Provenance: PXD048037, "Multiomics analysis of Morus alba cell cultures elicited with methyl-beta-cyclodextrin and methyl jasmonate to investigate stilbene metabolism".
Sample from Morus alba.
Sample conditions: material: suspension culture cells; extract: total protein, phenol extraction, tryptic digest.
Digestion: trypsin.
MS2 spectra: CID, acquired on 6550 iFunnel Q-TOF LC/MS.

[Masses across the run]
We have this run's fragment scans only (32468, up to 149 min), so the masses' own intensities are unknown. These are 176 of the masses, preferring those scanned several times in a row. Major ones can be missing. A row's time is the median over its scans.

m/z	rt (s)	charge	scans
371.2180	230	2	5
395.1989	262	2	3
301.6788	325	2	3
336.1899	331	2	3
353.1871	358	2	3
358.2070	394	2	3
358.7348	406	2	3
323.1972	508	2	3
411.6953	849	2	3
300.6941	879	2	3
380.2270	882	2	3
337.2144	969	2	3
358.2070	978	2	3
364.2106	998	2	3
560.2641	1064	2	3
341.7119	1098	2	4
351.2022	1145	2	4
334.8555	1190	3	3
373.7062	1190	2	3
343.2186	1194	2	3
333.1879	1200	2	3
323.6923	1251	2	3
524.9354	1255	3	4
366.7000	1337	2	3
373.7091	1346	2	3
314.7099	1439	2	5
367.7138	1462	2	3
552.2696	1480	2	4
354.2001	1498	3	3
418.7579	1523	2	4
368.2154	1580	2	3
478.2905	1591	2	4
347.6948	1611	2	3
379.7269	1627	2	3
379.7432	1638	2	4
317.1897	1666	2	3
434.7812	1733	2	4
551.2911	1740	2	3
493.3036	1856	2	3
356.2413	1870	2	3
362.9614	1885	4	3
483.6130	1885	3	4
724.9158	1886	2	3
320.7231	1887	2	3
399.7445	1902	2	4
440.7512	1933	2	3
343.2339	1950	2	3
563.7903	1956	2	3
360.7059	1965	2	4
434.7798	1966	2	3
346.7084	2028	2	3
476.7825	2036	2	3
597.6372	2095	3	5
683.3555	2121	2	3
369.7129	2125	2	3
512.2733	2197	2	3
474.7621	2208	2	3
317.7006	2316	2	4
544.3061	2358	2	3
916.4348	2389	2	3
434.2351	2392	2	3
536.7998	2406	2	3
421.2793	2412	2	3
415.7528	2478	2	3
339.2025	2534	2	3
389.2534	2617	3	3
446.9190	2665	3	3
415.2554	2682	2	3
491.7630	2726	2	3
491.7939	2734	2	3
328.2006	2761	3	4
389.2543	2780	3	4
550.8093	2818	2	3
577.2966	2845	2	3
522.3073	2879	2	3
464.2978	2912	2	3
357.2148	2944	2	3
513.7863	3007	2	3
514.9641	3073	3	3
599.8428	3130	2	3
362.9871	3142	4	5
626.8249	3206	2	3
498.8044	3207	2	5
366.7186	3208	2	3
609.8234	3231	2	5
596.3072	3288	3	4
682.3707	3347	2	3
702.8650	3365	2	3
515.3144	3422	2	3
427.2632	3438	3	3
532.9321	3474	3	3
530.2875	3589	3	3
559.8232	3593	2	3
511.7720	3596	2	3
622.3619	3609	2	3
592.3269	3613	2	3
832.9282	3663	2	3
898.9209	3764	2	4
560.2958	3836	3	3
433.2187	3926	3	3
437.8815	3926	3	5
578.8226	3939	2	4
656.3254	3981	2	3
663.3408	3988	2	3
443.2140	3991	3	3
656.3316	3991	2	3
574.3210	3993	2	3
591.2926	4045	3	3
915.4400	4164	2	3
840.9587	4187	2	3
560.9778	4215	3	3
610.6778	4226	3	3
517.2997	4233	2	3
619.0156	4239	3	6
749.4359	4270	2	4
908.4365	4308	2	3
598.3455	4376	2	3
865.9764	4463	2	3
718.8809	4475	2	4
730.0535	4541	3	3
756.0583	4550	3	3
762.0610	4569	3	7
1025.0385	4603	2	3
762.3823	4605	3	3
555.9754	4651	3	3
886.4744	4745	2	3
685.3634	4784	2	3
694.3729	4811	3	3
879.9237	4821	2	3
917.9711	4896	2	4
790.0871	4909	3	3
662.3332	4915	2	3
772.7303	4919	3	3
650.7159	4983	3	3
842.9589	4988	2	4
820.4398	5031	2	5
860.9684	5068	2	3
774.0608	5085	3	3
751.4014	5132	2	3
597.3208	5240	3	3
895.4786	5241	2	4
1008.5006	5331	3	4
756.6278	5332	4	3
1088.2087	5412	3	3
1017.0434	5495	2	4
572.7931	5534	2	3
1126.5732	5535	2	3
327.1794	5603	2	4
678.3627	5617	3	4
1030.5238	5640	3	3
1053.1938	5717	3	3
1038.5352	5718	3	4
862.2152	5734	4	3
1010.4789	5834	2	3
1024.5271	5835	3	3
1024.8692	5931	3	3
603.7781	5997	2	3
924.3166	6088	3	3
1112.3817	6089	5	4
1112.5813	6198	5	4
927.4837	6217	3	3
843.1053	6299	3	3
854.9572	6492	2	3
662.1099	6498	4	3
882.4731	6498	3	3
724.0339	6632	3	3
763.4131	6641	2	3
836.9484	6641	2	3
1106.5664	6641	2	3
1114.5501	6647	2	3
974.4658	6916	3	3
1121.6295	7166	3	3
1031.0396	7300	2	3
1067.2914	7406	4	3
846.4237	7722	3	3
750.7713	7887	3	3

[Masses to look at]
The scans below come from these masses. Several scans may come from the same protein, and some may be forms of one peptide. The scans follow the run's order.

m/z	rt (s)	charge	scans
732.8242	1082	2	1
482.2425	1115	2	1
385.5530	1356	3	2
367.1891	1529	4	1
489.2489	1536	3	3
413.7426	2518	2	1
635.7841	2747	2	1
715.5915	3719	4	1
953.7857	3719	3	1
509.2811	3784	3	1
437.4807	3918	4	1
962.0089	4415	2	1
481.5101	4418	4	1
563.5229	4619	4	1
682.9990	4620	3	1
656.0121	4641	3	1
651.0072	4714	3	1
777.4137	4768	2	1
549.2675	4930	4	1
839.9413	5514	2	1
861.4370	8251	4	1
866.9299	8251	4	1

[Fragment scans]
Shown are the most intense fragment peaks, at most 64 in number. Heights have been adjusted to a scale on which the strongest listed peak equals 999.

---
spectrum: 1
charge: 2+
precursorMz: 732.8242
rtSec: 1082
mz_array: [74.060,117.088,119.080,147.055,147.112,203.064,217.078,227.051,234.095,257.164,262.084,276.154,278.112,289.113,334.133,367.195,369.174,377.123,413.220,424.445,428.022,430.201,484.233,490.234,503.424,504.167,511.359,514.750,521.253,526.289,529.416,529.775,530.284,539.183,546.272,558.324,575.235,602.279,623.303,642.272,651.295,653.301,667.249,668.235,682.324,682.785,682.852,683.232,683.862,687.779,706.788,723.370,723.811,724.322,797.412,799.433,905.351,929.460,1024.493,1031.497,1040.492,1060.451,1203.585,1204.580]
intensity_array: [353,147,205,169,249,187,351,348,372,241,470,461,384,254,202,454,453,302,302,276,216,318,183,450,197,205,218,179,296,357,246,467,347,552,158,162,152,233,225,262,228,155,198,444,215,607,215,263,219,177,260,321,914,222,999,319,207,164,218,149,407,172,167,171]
Top hit: TC(cam)YNEPSSLHEK (99%)
Source protein: Hsp70-binding protein 1 (L484_009458, W9RWP5, Morus notabilis)
Interpreted peaks: 74.06 = a1 | 147.11 = y1 | 234.10 = a2 | 262.08 = b2 | 276.15 = y2 | 413.22 = y3 | 526.29 = y4 | 539.18 = b4 | 602.28 = y10^2+ | 668.24 = b5 | 723.81 = p-H2O^2+ | 724.32 = p-NH3^2+ | 797.41 = y7 | 1040.49 = y9 | 1203.59 = y10 | 1204.58 = y10 13C

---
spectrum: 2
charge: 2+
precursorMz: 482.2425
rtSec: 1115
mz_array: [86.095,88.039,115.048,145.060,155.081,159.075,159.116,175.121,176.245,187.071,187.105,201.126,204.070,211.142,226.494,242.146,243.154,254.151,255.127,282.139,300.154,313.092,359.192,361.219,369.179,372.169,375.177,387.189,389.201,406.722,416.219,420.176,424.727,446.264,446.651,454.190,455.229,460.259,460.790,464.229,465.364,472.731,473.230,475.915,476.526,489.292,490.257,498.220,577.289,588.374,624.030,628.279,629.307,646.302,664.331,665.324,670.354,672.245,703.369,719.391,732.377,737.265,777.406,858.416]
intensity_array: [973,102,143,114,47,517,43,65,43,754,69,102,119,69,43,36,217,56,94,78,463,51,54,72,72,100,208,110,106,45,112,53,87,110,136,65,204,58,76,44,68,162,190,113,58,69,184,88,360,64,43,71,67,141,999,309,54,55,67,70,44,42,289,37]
Top hit: DALSSESVR (99%)
Source protein: Hsp70-binding protein 1 (L484_009458, W9RWP5, Morus notabilis)
Interpreted peaks: 86.10 = immonium L/I | 88.04 = a1 | 159.08 = a2 | 175.12 = y1 | 187.07 = b2 | 187.11 = int. SV | 300.15 = b3 | 359.19 = a4 | 361.22 = y3 | 369.18 = b4-H2O | 387.19 = b4 | 389.20 = y7^2+ | 416.22 = y8-NH3^2+ | 424.73 = y8^2+ | 473.23 = p-H2O^2+ | 490.26 = y4 | 577.29 = y5 | 664.33 = y6 | 777.41 = y7

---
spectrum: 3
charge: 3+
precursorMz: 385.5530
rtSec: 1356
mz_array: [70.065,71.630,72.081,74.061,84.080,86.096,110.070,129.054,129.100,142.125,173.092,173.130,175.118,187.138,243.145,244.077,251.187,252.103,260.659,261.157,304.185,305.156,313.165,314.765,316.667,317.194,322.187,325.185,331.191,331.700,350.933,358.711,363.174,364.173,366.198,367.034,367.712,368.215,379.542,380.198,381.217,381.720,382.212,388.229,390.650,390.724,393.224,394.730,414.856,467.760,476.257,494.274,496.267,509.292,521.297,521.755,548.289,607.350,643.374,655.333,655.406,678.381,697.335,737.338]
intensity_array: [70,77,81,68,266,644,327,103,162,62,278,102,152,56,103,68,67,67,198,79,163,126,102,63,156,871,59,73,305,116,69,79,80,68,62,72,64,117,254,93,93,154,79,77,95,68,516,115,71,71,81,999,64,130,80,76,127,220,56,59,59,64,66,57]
Top hit: HNKPAITAFR (99%)
Source protein: Hsp70-binding protein 1 (L484_009458, W9RWP5, Morus notabilis)
Interpreted peaks: 70.07 = immonium P | 74.06 = immonium T | 84.08 = immonium K-NH3 | 86.10 = immonium L/I | 110.07 = immonium H | 173.09 = int. TA | 175.12 = y1 | 243.15 = int. NK | 304.19 = y5^2+ | 305.16 = y2-NH3 | 322.19 = y2 | 331.19 = b6^2+ | 363.17 = b3-NH3 | 379.54 = p-H2O^3+ | 380.20 = b3 | 381.72 = b7^2+ | 388.23 = y7^2+ | 393.22 = y3 | 476.26 = y4-H2O | 494.27 = y4 | 509.29 = y9^2+ | 548.29 = b5 | 607.35 = y5 | 643.37 = b6-H2O | 678.38 = y6

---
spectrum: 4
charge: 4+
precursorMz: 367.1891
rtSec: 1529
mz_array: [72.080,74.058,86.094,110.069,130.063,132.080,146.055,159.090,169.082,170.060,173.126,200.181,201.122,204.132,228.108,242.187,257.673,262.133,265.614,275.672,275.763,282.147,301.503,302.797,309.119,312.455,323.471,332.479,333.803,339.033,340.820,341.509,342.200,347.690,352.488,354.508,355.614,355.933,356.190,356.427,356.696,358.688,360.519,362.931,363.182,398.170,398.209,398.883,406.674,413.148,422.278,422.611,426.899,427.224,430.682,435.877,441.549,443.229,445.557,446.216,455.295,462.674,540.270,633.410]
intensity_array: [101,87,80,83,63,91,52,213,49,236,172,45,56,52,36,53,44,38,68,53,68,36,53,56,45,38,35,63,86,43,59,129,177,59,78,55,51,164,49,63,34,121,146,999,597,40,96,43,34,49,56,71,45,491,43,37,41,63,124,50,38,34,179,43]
Top hit: WSIGHSDGTRPPR (95%)
Source protein: Hsp70-binding protein 1 (L484_009458, W9RWP5, Morus notabilis)
Interpreted peaks: 74.06 = immonium T | 86.09 = immonium L/I | 110.07 = immonium H | 159.09 = immonium W | 173.13 = int. SI-CO | 201.12 = int. SI | 341.51 = y9^3+ | 342.20 = y6^2+ | 360.52 = y10^3+ | 362.93 = p-NH3^4+ | 363.18 = p-NH3^4+ 13C | 398.21 = y11^3+ | 427.22 = y12^3+ | 443.23 = y8^2+ | 540.27 = y10^2+

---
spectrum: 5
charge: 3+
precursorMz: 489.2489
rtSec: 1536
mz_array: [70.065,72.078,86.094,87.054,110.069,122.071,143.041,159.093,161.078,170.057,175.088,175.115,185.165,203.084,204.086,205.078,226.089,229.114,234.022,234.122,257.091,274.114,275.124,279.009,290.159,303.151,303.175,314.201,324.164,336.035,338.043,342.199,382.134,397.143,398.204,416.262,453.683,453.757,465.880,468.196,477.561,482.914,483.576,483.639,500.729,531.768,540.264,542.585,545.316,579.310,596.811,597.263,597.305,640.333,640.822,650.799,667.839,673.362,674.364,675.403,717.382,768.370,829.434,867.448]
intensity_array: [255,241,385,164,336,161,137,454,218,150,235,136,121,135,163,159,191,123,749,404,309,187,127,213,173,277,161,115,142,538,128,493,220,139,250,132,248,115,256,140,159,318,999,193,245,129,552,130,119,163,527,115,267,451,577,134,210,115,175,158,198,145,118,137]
Top hit: WSIGHSDGTRPPR (90%)
Source protein: Hsp70-binding protein 1 (L484_009458, W9RWP5, Morus notabilis)
Interpreted peaks: 70.07 = immonium P | 86.09 = immonium L/I | 110.07 = immonium H | 159.09 = immonium W | 175.12 = y1 | 274.11 = b2 | 342.20 = y6^2+ | 397.14 = int. GHSD | 483.58 = p-NH3^3+ | 531.77 = y10-NH3^2+ | 540.26 = y10^2+ | 596.81 = y11^2+ | 640.33 = y12^2+ | 867.45 = y8-H2O

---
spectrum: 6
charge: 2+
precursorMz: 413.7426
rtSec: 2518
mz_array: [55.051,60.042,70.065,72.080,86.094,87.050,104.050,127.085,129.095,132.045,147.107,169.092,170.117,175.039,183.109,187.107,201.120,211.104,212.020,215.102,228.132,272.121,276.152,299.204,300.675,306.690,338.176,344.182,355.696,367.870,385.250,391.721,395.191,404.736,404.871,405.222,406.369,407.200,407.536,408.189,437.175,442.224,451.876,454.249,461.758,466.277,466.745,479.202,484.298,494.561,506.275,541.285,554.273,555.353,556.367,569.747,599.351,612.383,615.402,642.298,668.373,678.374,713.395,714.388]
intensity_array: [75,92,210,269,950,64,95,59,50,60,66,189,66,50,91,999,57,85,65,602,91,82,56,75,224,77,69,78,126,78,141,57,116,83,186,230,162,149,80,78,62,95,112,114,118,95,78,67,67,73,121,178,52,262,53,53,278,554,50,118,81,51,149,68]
Top hit: unassigned

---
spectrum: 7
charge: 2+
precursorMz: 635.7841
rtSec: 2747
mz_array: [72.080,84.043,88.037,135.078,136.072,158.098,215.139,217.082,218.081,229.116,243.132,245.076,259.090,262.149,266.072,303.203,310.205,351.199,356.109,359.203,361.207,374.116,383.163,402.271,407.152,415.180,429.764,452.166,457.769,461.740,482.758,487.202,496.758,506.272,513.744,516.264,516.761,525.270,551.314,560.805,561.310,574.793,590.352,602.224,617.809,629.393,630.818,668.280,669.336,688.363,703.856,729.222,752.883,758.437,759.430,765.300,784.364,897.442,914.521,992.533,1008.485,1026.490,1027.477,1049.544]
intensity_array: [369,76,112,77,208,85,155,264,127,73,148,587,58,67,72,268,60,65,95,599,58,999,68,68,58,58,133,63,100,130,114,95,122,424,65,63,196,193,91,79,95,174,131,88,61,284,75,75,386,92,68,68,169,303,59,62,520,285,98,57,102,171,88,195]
Top hit: DEEIDYFPSR (99%)
Source protein: Catalase (A0A6G8IRL7, Morus alba)
Interpreted peaks: 215.14 = int. EI-CO | 217.08 = a2 | 229.12 = int. ID | 243.13 = int. EI | 245.08 = b2 | 259.09 = int. EE | 262.15 = y2 | 356.11 = b3-H2O | 359.20 = y3 | 374.12 = b3 | 487.20 = b4 | 506.27 = y4 | 513.74 = y8^2+ | 602.22 = b5 | 669.34 = y5 | 765.30 = b6 | 784.36 = y6 | 897.44 = y7 | 1008.49 = y8-H2O | 1026.49 = y8
Probably co-isolated: TPVHTIASNAGVEGAVVVGK (3+, m/z 636.02): 303.20 = y3 | 402.27 = y4 | 629.39 = y7 | 758.44 = y8

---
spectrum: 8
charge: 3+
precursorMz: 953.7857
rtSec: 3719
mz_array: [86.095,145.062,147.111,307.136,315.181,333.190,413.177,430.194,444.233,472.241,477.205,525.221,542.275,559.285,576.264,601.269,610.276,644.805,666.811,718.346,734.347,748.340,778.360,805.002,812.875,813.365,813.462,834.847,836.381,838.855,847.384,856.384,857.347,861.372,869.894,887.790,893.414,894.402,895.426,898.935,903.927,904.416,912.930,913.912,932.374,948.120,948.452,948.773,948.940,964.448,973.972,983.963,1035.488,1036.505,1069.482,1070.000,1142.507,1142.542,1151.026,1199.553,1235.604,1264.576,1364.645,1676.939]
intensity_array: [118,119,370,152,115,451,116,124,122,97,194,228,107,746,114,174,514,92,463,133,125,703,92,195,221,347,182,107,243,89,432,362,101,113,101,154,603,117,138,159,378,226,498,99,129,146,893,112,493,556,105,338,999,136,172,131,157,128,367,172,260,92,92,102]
Top hit: IGGTNHSHATQDLYESIAAGNYPEWK (99%)
Source protein: Catalase (A0A6G8IRL7, Morus alba)
Interpreted peaks: 86.10 = immonium L/I | 147.11 = y1 | 315.18 = y2-H2O | 333.19 = y2 | 559.29 = y4 | 601.27 = b12-H2O^2+ | 610.28 = b12^2+ | 666.81 = b13^2+ | 748.34 = b14^2+ | 812.88 = b15^2+ | 836.38 = y6 | 847.38 = b16-H2O^2+ | 856.38 = b16^2+ | 869.89 = y15-NH3^2+ | 893.41 = y7 | 903.93 = b17-H2O^2+ | 904.42 = b17-NH3^2+ | 912.93 = b17^2+ | 948.12 = p-NH3^3+ | 948.45 = b18^2+ | 964.45 = y8 | 983.96 = b19^2+ | 1035.49 = y9 | 1069.48 = b21^2+ | 1142.51 = b22-NH3^2+ | 1151.03 = b22^2+ | 1199.55 = b23^2+ | 1235.60 = y11 | 1364.65 = y12

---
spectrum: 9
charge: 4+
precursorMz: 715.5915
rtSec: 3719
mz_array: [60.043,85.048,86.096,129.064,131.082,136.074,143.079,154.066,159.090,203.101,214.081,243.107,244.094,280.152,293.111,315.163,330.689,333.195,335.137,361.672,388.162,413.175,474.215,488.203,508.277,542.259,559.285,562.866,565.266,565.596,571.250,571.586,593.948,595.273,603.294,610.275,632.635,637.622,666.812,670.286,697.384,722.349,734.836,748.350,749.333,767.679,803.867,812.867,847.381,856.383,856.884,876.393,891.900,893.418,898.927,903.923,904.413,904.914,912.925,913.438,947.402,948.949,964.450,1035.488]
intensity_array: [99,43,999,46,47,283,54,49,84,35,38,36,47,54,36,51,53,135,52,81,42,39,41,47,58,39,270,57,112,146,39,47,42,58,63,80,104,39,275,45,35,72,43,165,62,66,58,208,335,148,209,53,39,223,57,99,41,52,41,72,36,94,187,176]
Same neutral mass as scan 8, at another charge and at about the same time. Shared peaks include scan 8's b15^2+, b16^2+, b17^2+, y2, y4, y7, y8 and y9.
Top hit: IGGTNHSHATQDLYESIAAGNYPEWK (90%)
Source protein: Catalase (A0A6G8IRL7, Morus alba)
Interpreted peaks: 60.04 = immonium S | 86.10 = immonium L/I | 129.06 = int. AG | 136.07 = immonium Y | 159.09 = immonium W | 243.11 = int. AGN | 244.09 = int. QD | 280.15 = y4^2+ | 293.11 = int. YE | 333.20 = y2 | 361.67 = y5^2+ | 474.22 = y8-NH3^2+ | 542.26 = b15^3+ | 559.29 = y4 | 571.25 = b16^3+ | 571.59 = b16^3+ 13C | 610.28 = b12^2+ | 632.64 = b18^3+ | 666.81 = b13^2+ | 722.35 = y5 | 748.35 = b14^2+ | 767.68 = b22^3+ | 803.87 = b15-H2O^2+ | 812.87 = b15^2+ | 847.38 = b16-H2O^2+ | 856.38 = b16^2+ | 856.88 = b16^2+ 13C | 876.39 = y7-NH3 | 893.42 = y7 | 903.92 = b17-H2O^2+ | 904.41 = b17-NH3^2+ | 904.91 = b17-NH3^2+ 13C | 912.93 = b17^2+ | 964.45 = y8 | 1035.49 = y9

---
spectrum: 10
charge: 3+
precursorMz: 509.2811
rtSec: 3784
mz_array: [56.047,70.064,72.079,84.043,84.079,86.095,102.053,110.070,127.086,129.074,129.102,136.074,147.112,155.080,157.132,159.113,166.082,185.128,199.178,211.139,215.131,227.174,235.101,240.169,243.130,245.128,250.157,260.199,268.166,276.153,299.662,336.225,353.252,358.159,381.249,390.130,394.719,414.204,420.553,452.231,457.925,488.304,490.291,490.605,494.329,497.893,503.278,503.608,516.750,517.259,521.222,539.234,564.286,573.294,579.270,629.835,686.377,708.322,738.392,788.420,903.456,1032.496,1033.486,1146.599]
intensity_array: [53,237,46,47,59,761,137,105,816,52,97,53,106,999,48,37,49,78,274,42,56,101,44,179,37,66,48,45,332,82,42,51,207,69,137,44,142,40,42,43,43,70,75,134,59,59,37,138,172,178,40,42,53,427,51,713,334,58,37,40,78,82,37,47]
Top hit: GPILLEDYHLVEK (99%)
Source protein: Catalase (A0A6G8IRL7, Morus alba)
Interpreted peaks: 70.06 = immonium P | 72.08 = immonium V | 84.04 = immonium E-H2O | 84.08 = immonium K-NH3 | 86.10 = immonium L/I | 102.05 = immonium E | 110.07 = immonium H | 127.09 = a2 | 129.10 = y1-H2O | 136.07 = immonium Y | 147.11 = y1 | 155.08 = b2 | 199.18 = int. IL-CO | 227.17 = int. IL | 240.17 = a3 | 250.16 = b3-H2O | 268.17 = b3 | 276.15 = y2 | 353.25 = a4 | 358.16 = int. LED | 381.25 = b4 | 394.72 = y6^2+ | 452.23 = y7^2+ | 488.30 = y4 | 494.33 = b5 | 503.28 = p-H2O^3+ | 503.61 = p-NH3^3+ | 516.75 = y8^2+ | 521.22 = int. LEDY | 564.29 = y9-H2O^2+ | 573.29 = y9^2+ | 629.84 = y10^2+ | 686.38 = y11^2+ | 738.39 = b7 | 788.42 = y6 | 903.46 = y7 | 1032.50 = y8

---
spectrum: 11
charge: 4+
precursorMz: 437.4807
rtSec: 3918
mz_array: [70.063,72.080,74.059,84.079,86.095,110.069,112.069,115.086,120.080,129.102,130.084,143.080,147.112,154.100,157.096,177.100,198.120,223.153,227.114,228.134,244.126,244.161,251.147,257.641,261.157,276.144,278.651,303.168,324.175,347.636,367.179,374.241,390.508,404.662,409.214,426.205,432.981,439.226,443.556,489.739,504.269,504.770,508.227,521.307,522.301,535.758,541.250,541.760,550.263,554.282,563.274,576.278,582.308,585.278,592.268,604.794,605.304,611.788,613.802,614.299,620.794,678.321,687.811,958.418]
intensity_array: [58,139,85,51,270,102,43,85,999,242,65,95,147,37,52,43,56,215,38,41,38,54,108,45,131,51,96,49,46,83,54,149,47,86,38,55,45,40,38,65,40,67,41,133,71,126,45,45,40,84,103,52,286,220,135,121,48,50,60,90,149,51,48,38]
Top hit: HIEGFGVHTFTFLNK (99%)
Source protein: Catalase (A0A6G8IRL7, Morus alba)
Interpreted peaks: 72.08 = immonium V | 74.06 = y1^2+ | 84.08 = immonium K-NH3 | 86.10 = immonium L/I | 110.07 = immonium H | 120.08 = immonium F | 129.10 = y1-H2O | 147.11 = y1 | 157.10 = int. GV | 223.15 = a2 | 228.13 = int. LN | 244.13 = y2-NH3 | 251.15 = b2 | 261.16 = y2 | 303.17 = y5-NH3^2+ | 374.24 = y3 | 432.98 = p-H2O^4+ | 439.23 = b8^2+ | 489.74 = b9^2+ | 504.27 = y8^2+ | 521.31 = y4 | 554.28 = b10-H2O^2+ | 563.27 = b10^2+ | 582.31 = y10^2+ | 604.79 = b11-H2O^2+ | 613.80 = b11^2+ | 614.30 = b11^2+ 13C | 678.32 = b12-H2O^2+

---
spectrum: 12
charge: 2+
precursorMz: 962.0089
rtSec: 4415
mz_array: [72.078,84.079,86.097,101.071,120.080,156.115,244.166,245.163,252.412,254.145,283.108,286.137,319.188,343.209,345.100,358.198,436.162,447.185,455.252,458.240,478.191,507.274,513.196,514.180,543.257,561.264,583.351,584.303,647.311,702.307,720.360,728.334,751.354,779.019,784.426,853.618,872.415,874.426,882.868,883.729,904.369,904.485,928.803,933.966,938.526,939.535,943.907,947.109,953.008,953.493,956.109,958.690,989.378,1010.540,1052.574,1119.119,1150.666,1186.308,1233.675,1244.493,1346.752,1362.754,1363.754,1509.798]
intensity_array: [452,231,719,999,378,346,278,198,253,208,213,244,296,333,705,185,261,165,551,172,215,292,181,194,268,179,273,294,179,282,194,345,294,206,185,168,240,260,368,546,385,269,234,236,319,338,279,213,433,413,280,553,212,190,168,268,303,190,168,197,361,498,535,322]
Top hit: DGIQFPDVIHAFKPNPK (99%)
Source protein: Catalase (A0A6G8IRL7, Morus alba)
Interpreted peaks: 72.08 = immonium V | 84.08 = immonium K-NH3 | 86.10 = immonium L/I | 101.07 = immonium Q | 120.08 = immonium F | 244.17 = y2 | 286.14 = b3 | 455.25 = y4 | 543.26 = b5-H2O | 561.26 = b5 | 583.35 = y5 | 784.43 = y7-NH3 | 872.42 = b8 | 904.49 = y16^2+ | 938.53 = y8 | 939.54 = y8 13C | 953.01 = p-H2O^2+ | 953.49 = p-NH3^2+ | 1150.67 = y10 | 1362.75 = y12 | 1363.75 = y12 13C | 1509.80 = y13

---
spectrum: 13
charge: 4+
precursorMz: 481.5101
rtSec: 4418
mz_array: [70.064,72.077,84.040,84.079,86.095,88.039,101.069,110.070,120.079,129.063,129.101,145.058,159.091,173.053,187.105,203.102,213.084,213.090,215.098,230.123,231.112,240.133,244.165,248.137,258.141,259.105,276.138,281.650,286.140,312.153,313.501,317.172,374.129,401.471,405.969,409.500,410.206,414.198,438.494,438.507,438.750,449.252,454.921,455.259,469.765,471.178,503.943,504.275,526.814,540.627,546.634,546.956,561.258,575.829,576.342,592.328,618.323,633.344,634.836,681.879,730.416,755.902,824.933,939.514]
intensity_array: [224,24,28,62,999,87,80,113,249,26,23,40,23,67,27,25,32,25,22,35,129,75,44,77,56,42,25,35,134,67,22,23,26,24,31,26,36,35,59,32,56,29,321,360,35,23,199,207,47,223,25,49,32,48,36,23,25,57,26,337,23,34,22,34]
The same neutral mass as scan 12, at another charge and at about the same time. Shared peaks include scan 12's b3, b5, y2 and y4.
Top hit: DGIQFPDVIHAFKPNPK (99%)
Source protein: Catalase (A0A6G8IRL7, Morus alba)
Interpreted peaks: 70.06 = immonium P | 84.08 = immonium K-NH3 | 86.10 = immonium L/I | 88.04 = a1 | 101.07 = immonium Q | 110.07 = immonium H | 120.08 = immonium F | 129.10 = y1-H2O | 145.06 = a2 | 173.05 = b2 | 213.08 = int. PD | 244.17 = y2 | 258.14 = a3 | 286.14 = b3 | 312.15 = int. PDV | 414.20 = b4 | 438.49 = y15^4+ | 454.92 = y12^3+ | 455.26 = y4 | 469.77 = y8^2+ | 503.94 = y13^3+ | 504.28 = y13^3+ 13C | 546.63 = y14^3+ | 561.26 = b5 | 575.83 = y10^2+ | 633.34 = y11^2+ | 681.88 = y12^2+ | 730.42 = y6

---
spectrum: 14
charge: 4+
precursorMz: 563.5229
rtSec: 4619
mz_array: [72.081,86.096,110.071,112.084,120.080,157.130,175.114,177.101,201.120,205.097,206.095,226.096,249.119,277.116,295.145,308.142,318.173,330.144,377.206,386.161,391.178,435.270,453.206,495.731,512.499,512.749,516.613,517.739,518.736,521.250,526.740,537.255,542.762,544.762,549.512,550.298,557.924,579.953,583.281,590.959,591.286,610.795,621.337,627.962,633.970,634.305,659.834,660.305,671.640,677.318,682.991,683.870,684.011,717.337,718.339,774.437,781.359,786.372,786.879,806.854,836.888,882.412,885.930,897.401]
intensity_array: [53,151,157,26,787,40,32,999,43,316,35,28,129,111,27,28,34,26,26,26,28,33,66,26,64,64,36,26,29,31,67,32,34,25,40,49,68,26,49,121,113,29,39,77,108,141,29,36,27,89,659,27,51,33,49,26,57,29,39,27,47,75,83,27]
Top hit: GFFEVTHDVSHLTC(cam)ADFLR (99%)
Source protein: Catalase (A0A6G8IRL7, Morus alba)
Interpreted peaks: 72.08 = immonium V | 86.10 = immonium L/I | 110.07 = immonium H | 120.08 = immonium F | 177.10 = a2 | 205.10 = b2 | 277.12 = int. FE | 295.15 = int. FF | 435.27 = y3 | 453.21 = int. VTHD | 512.50 = y17^4+ | 512.75 = y17^4+ 13C | 550.30 = y4 | 557.92 = y14^3+ | 590.96 = y15^3+ | 621.34 = y5 | 633.97 = y16^3+ | 634.31 = y16^3+ 13C | 659.83 = y11^2+ | 682.99 = y17^3+ | 717.34 = y12^2+ | 781.36 = y6 | 806.85 = b14-H2O^2+ | 882.41 = y7 | 885.93 = y15^2+

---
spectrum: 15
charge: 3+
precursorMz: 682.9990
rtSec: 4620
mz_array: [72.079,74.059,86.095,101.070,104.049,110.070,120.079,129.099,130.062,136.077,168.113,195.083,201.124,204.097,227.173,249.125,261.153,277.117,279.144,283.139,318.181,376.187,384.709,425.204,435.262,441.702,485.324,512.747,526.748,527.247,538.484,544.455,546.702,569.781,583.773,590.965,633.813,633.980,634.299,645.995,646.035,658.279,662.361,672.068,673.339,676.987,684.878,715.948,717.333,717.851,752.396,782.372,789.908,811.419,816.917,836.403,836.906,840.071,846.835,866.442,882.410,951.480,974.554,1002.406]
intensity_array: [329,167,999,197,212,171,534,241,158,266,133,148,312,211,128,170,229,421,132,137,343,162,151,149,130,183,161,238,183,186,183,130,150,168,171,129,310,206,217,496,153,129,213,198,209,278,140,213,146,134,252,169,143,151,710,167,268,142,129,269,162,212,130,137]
Top hit: no reliable match

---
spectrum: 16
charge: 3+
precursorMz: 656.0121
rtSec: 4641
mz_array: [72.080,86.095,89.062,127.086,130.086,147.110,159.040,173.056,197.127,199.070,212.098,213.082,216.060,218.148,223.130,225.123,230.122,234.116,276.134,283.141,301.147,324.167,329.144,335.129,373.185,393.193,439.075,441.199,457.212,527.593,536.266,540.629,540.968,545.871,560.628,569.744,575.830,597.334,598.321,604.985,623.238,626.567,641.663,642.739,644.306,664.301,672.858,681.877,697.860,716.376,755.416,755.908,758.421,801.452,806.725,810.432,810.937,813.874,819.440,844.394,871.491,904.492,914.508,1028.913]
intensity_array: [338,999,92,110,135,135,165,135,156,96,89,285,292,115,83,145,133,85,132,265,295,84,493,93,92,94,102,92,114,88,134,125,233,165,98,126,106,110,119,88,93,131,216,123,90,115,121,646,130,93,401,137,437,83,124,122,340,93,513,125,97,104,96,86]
Compared with scan 13, the neutral mass is about 43.00 Da heavier. Recurring here: scan 13's y10^2+ and y12^2+. Moved by the same mass: scan 13's b2 to 216.06, b3 to 329.14, b4 to 457.21.
Top hit: (carb)-DGIQFPDVIHAFKPNPK (90%)
Source protein: Catalase (A0A6G8IRL7, Morus alba)
Interpreted peaks: 72.08 = immonium V | 86.10 = immonium L/I | 130.09 = y1-NH3 | 147.11 = y1 | 159.04 = b1 | 216.06 = b2 | 276.13 = int. QF | 301.15 = a3 | 329.14 = b3 | 373.19 = int. QFP | 457.21 = b4 | 575.83 = y10^2+ | 681.88 = y12^2+ | 755.42 = y13^2+ | 801.45 = y7 | 810.43 = y14-H2O^2+ | 810.94 = y14-NH3^2+ | 819.44 = y14^2+ | 904.49 = y16^2+

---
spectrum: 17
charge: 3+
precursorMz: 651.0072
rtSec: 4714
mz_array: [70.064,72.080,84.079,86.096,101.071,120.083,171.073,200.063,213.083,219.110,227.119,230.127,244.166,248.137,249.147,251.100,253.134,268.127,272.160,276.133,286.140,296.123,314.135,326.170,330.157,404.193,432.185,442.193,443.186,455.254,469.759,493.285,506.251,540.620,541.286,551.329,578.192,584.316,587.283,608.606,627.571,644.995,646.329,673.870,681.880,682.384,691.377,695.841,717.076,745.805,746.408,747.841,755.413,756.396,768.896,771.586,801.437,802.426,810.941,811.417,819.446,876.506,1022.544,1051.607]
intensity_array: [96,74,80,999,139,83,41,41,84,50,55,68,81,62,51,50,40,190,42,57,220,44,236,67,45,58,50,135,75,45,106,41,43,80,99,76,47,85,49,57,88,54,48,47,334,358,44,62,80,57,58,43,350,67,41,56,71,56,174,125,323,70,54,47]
Top hit: (fo)-DGIQFPDVIHAFKPNPK (35%)
Source protein: Catalase (A0A6G8IRL7, Morus alba), if the peptide is right
Interpreted peaks: 70.06 = immonium P | 72.08 = immonium V | 86.10 = immonium L/I | 101.07 = immonium Q | 120.08 = immonium F | 244.17 = y2 | 248.14 = int. QF-CO | 276.13 = int. QF | 286.14 = a3 | 296.12 = b3-H2O | 314.14 = b3 | 442.19 = b4 | 455.25 = y4 | 469.76 = y8^2+ | 645.00 = p-H2O^3+ | 681.88 = y12^2+ | 682.38 = y12^2+ 13C | 746.41 = y13-H2O^2+ | 755.41 = y13^2+ | 810.94 = y14-NH3^2+ | 819.45 = y14^2+ | 1051.61 = y9

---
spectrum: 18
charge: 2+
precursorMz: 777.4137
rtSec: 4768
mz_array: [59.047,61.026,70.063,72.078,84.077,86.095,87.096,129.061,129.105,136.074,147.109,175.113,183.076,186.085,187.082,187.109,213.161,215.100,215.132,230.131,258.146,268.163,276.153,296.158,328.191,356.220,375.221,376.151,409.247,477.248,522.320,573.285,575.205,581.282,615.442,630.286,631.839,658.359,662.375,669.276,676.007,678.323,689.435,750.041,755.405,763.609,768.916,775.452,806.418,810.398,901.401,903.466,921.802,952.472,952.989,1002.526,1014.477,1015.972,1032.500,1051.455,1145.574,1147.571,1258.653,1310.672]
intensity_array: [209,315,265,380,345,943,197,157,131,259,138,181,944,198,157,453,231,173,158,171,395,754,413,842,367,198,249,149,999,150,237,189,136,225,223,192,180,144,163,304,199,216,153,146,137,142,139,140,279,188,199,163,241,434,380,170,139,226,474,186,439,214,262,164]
Relative to scan 10, the neutral mass is about 27.99 Da heavier. The peaks in common include that scan's y1, y2, y7, y8 and y9^2+. Moved by the same mass: that scan's b2 to 183.08, b3 to 296.16, b4 to 409.25, b5 to 522.32.
Top hit: (fo)-GPILLEDYHLVEK (85%)
Source protein: Catalase (A0A6G8IRL7, Morus alba)
Interpreted peaks: 70.06 = immonium P | 72.08 = immonium V | 86.10 = immonium L/I | 136.07 = immonium Y | 147.11 = y1 | 183.08 = b2 | 258.15 = y2-H2O | 268.16 = a3 | 276.15 = y2 | 296.16 = b3 | 375.22 = y3 | 409.25 = b4 | 522.32 = b5 | 573.29 = y9^2+ | 903.47 = y7 | 1014.48 = y8-H2O | 1032.50 = y8 | 1145.57 = y9 | 1258.65 = y10

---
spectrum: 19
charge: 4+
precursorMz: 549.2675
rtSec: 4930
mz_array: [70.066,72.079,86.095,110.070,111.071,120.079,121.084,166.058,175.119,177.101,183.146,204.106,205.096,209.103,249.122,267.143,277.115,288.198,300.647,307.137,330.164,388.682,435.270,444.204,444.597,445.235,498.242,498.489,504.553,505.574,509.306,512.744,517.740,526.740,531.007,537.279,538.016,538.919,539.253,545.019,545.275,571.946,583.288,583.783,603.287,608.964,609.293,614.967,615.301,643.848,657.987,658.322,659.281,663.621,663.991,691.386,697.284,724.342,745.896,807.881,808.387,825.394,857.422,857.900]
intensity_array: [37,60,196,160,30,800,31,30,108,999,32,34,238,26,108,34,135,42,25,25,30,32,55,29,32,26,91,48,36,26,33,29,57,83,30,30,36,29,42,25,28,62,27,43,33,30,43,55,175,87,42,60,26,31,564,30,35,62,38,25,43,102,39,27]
Against scan 14, this peptide measures about 57.02 Da lighter. Recurring here: that scan's b2 and y3. Moved by the same mass, divided by the ion's charge: that scan's y6 to 724.34, y7 to 825.39, y14^3+ to 538.92, y15^2+ to 857.42, y15^3+ to 571.95.
Top hit: GFFEVTHDVSHLTCADFLR (99%)
Source protein: Catalase (A0A6G8IRL7, Morus alba)
Interpreted peaks: 72.08 = immonium V | 86.10 = immonium L/I | 110.07 = immonium H | 120.08 = immonium F | 121.08 = immonium F 13C | 175.12 = y1 | 177.10 = a2 | 205.10 = b2 | 249.12 = int. FE-CO | 267.14 = y4-NH3^2+ | 277.12 = int. FE | 288.20 = y2 | 330.16 = int. EVT | 435.27 = y3 | 498.24 = y17^4+ | 498.49 = y17^4+ 13C | 538.92 = y14^3+ | 539.25 = y14^3+ 13C | 545.02 = p-NH3^4+ | 545.28 = p-NH3^4+ 13C | 571.95 = y15^3+ | 614.97 = y16^3+ | 663.99 = y17^3+ | 724.34 = y6 | 807.88 = y14^2+ | 808.39 = y14^2+ 13C | 825.39 = y7 | 857.42 = y15^2+

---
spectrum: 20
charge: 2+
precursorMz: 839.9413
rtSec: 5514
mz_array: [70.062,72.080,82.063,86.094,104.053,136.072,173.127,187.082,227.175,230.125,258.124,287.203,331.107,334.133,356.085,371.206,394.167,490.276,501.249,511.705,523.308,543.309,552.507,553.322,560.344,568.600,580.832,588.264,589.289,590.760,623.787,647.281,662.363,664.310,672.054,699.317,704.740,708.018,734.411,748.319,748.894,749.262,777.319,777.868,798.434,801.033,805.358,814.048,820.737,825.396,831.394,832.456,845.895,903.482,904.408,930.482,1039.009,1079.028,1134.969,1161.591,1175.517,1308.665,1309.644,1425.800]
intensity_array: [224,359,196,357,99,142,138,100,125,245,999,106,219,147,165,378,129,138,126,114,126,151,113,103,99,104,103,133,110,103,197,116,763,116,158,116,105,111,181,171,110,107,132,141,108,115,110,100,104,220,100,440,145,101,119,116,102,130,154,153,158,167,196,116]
Top hit: AWLFDDVGIPINYR (90%)
Source protein: Catalase (A0A6G8IRL7, Morus alba)
Interpreted peaks: 70.06 = immonium P | 72.08 = immonium V | 86.09 = immonium L/I | 230.13 = a2 | 258.12 = b2 | 371.21 = b3 | 662.36 = y5 | 748.32 = b6 | 832.46 = y7 | 904.41 = b8 | 1161.59 = y10 | 1308.67 = y11

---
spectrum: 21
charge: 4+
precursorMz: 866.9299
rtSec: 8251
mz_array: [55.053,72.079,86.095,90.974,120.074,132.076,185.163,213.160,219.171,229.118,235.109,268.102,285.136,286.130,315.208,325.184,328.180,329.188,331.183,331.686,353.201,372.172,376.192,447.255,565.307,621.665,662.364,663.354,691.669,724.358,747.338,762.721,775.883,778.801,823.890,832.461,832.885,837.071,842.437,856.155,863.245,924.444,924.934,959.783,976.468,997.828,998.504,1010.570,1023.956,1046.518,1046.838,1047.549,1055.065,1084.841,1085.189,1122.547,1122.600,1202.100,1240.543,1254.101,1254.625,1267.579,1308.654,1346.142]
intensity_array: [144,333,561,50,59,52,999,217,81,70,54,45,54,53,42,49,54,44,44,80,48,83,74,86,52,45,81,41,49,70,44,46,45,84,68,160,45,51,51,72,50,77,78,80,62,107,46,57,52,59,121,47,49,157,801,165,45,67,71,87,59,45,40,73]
Top hit: VLDFLSFHPESMLTFAWLFDDVGIPINYR and a sodium ion in place of a proton (+21.982 Da), position not fixed by the fragments (40%)
Source protein: Catalase (A0A6G8IRL7, Morus alba), if the peptide is right
Interpreted peaks: 72.08 = immonium V | 86.10 = immonium L/I | 185.16 = a2 | 213.16 = b2 | 229.12 = int. LD | 325.18 = int. PIN | 328.18 = b3 | 331.69 = y5^2+ | 565.31 = y4 | 662.36 = y5 | 832.46 = y7 | 924.44 = y15^2+ | 959.78 = y24^3+ | 1046.52 = y26^3+ | 1084.84 = y27^3+ | 1122.55 = y28^3+ | 1254.63 = b11-H2O | 1267.58 = b21^2+

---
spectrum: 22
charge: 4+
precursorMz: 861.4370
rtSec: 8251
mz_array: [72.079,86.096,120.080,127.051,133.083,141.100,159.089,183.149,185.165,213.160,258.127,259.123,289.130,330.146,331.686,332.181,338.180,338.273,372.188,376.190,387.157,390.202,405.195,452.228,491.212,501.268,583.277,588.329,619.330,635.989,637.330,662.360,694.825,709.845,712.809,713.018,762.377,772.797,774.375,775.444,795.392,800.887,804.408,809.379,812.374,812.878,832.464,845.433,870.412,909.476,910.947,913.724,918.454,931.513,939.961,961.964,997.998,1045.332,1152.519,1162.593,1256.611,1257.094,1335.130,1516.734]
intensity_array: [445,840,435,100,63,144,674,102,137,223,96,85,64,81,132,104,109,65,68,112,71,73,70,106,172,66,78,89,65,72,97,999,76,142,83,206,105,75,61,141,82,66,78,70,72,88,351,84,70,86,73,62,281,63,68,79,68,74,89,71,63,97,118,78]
Top hit: VLDFLSFHPESMLTFAWLFDDVGIPINYR (90%)
Source protein: Catalase (A0A6G8IRL7, Morus alba)
Interpreted peaks: 72.08 = immonium V | 86.10 = immonium L/I | 120.08 = immonium F | 159.09 = immonium W | 185.17 = a2 | 213.16 = b2 | 331.69 = y5^2+ | 338.18 = y2 | 452.23 = y3 | 491.21 = int. LFDD | 588.33 = b5 | 662.36 = y5 | 775.44 = y6 | 804.41 = y13^2+ | 832.46 = y7 | 918.45 = b16^2+ | 1256.61 = b21^2+ | 1516.73 = b13

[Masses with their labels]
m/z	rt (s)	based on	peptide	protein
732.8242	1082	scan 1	TC(cam)YNEPSSLHEK	Hsp70-binding protein 1 (W9RWP5)
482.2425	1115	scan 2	DALSSESVR	Hsp70-binding protein 1 (W9RWP5)
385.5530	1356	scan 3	HNKPAITAFR	Hsp70-binding protein 1 (W9RWP5)
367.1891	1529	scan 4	WSIGHSDGTRPPR	Hsp70-binding protein 1 (W9RWP5)
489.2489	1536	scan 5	WSIGHSDGTRPPR	Hsp70-binding protein 1 (W9RWP5)
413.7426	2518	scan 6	unlabelled	-
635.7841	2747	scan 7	DEEIDYFPSR	Catalase (A0A6G8IRL7)
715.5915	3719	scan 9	IGGTNHSHATQDLYESIAAGNYPEWK	Catalase (A0A6G8IRL7)
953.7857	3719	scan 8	IGGTNHSHATQDLYESIAAGNYPEWK	Catalase (A0A6G8IRL7)
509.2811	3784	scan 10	GPILLEDYHLVEK	Catalase (A0A6G8IRL7)
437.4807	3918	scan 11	HIEGFGVHTFTFLNK	Catalase (A0A6G8IRL7)
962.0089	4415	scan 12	DGIQFPDVIHAFKPNPK	Catalase (A0A6G8IRL7)
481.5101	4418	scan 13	DGIQFPDVIHAFKPNPK	Catalase (A0A6G8IRL7)
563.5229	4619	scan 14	GFFEVTHDVSHLTC(cam)ADFLR	Catalase (A0A6G8IRL7)
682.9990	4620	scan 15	unlabelled	-
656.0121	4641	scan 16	(carb)-DGIQFPDVIHAFKPNPK	Catalase (A0A6G8IRL7)
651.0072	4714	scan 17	(fo)-DGIQFPDVIHAFKPNPK (only a guess)	Catalase (A0A6G8IRL7), if the peptide is right
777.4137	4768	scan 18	(fo)-GPILLEDYHLVEK	Catalase (A0A6G8IRL7)
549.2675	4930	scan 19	GFFEVTHDVSHLTCADFLR	Catalase (A0A6G8IRL7)
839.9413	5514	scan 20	AWLFDDVGIPINYR	Catalase (A0A6G8IRL7)
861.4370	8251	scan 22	VLDFLSFHPESMLTFAWLFDDVGIPINYR	Catalase (A0A6G8IRL7)
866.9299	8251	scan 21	VLDFLSFHPESMLTFAWLFDDVGIPINYR plus a sodium ion in place of a proton (+21.982 Da), site not determined (only a guess)	Catalase (A0A6G8IRL7), if the peptide is right

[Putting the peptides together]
- Scans 1, 2, 3, 4 and 5: 4 peptides of Hsp70-binding protein 1 (L484_009458, W9RWP5, Morus notabilis). These scans cover residues 14-26, 172-181, 191-199 and 307-318 of its 397 residues.
- Scans 7, 8, 9, 10, 11, 12, 13, 14, 16, 18, 19, 20 and 22: 8 peptides of Catalase (A0A6G8IRL7, Morus alba). These scans cover residues 38-50, 73-91, 147-163, 172-215, 243-268 and 387-396 of its 492 residues. Scans 17 and 21 may belong here too.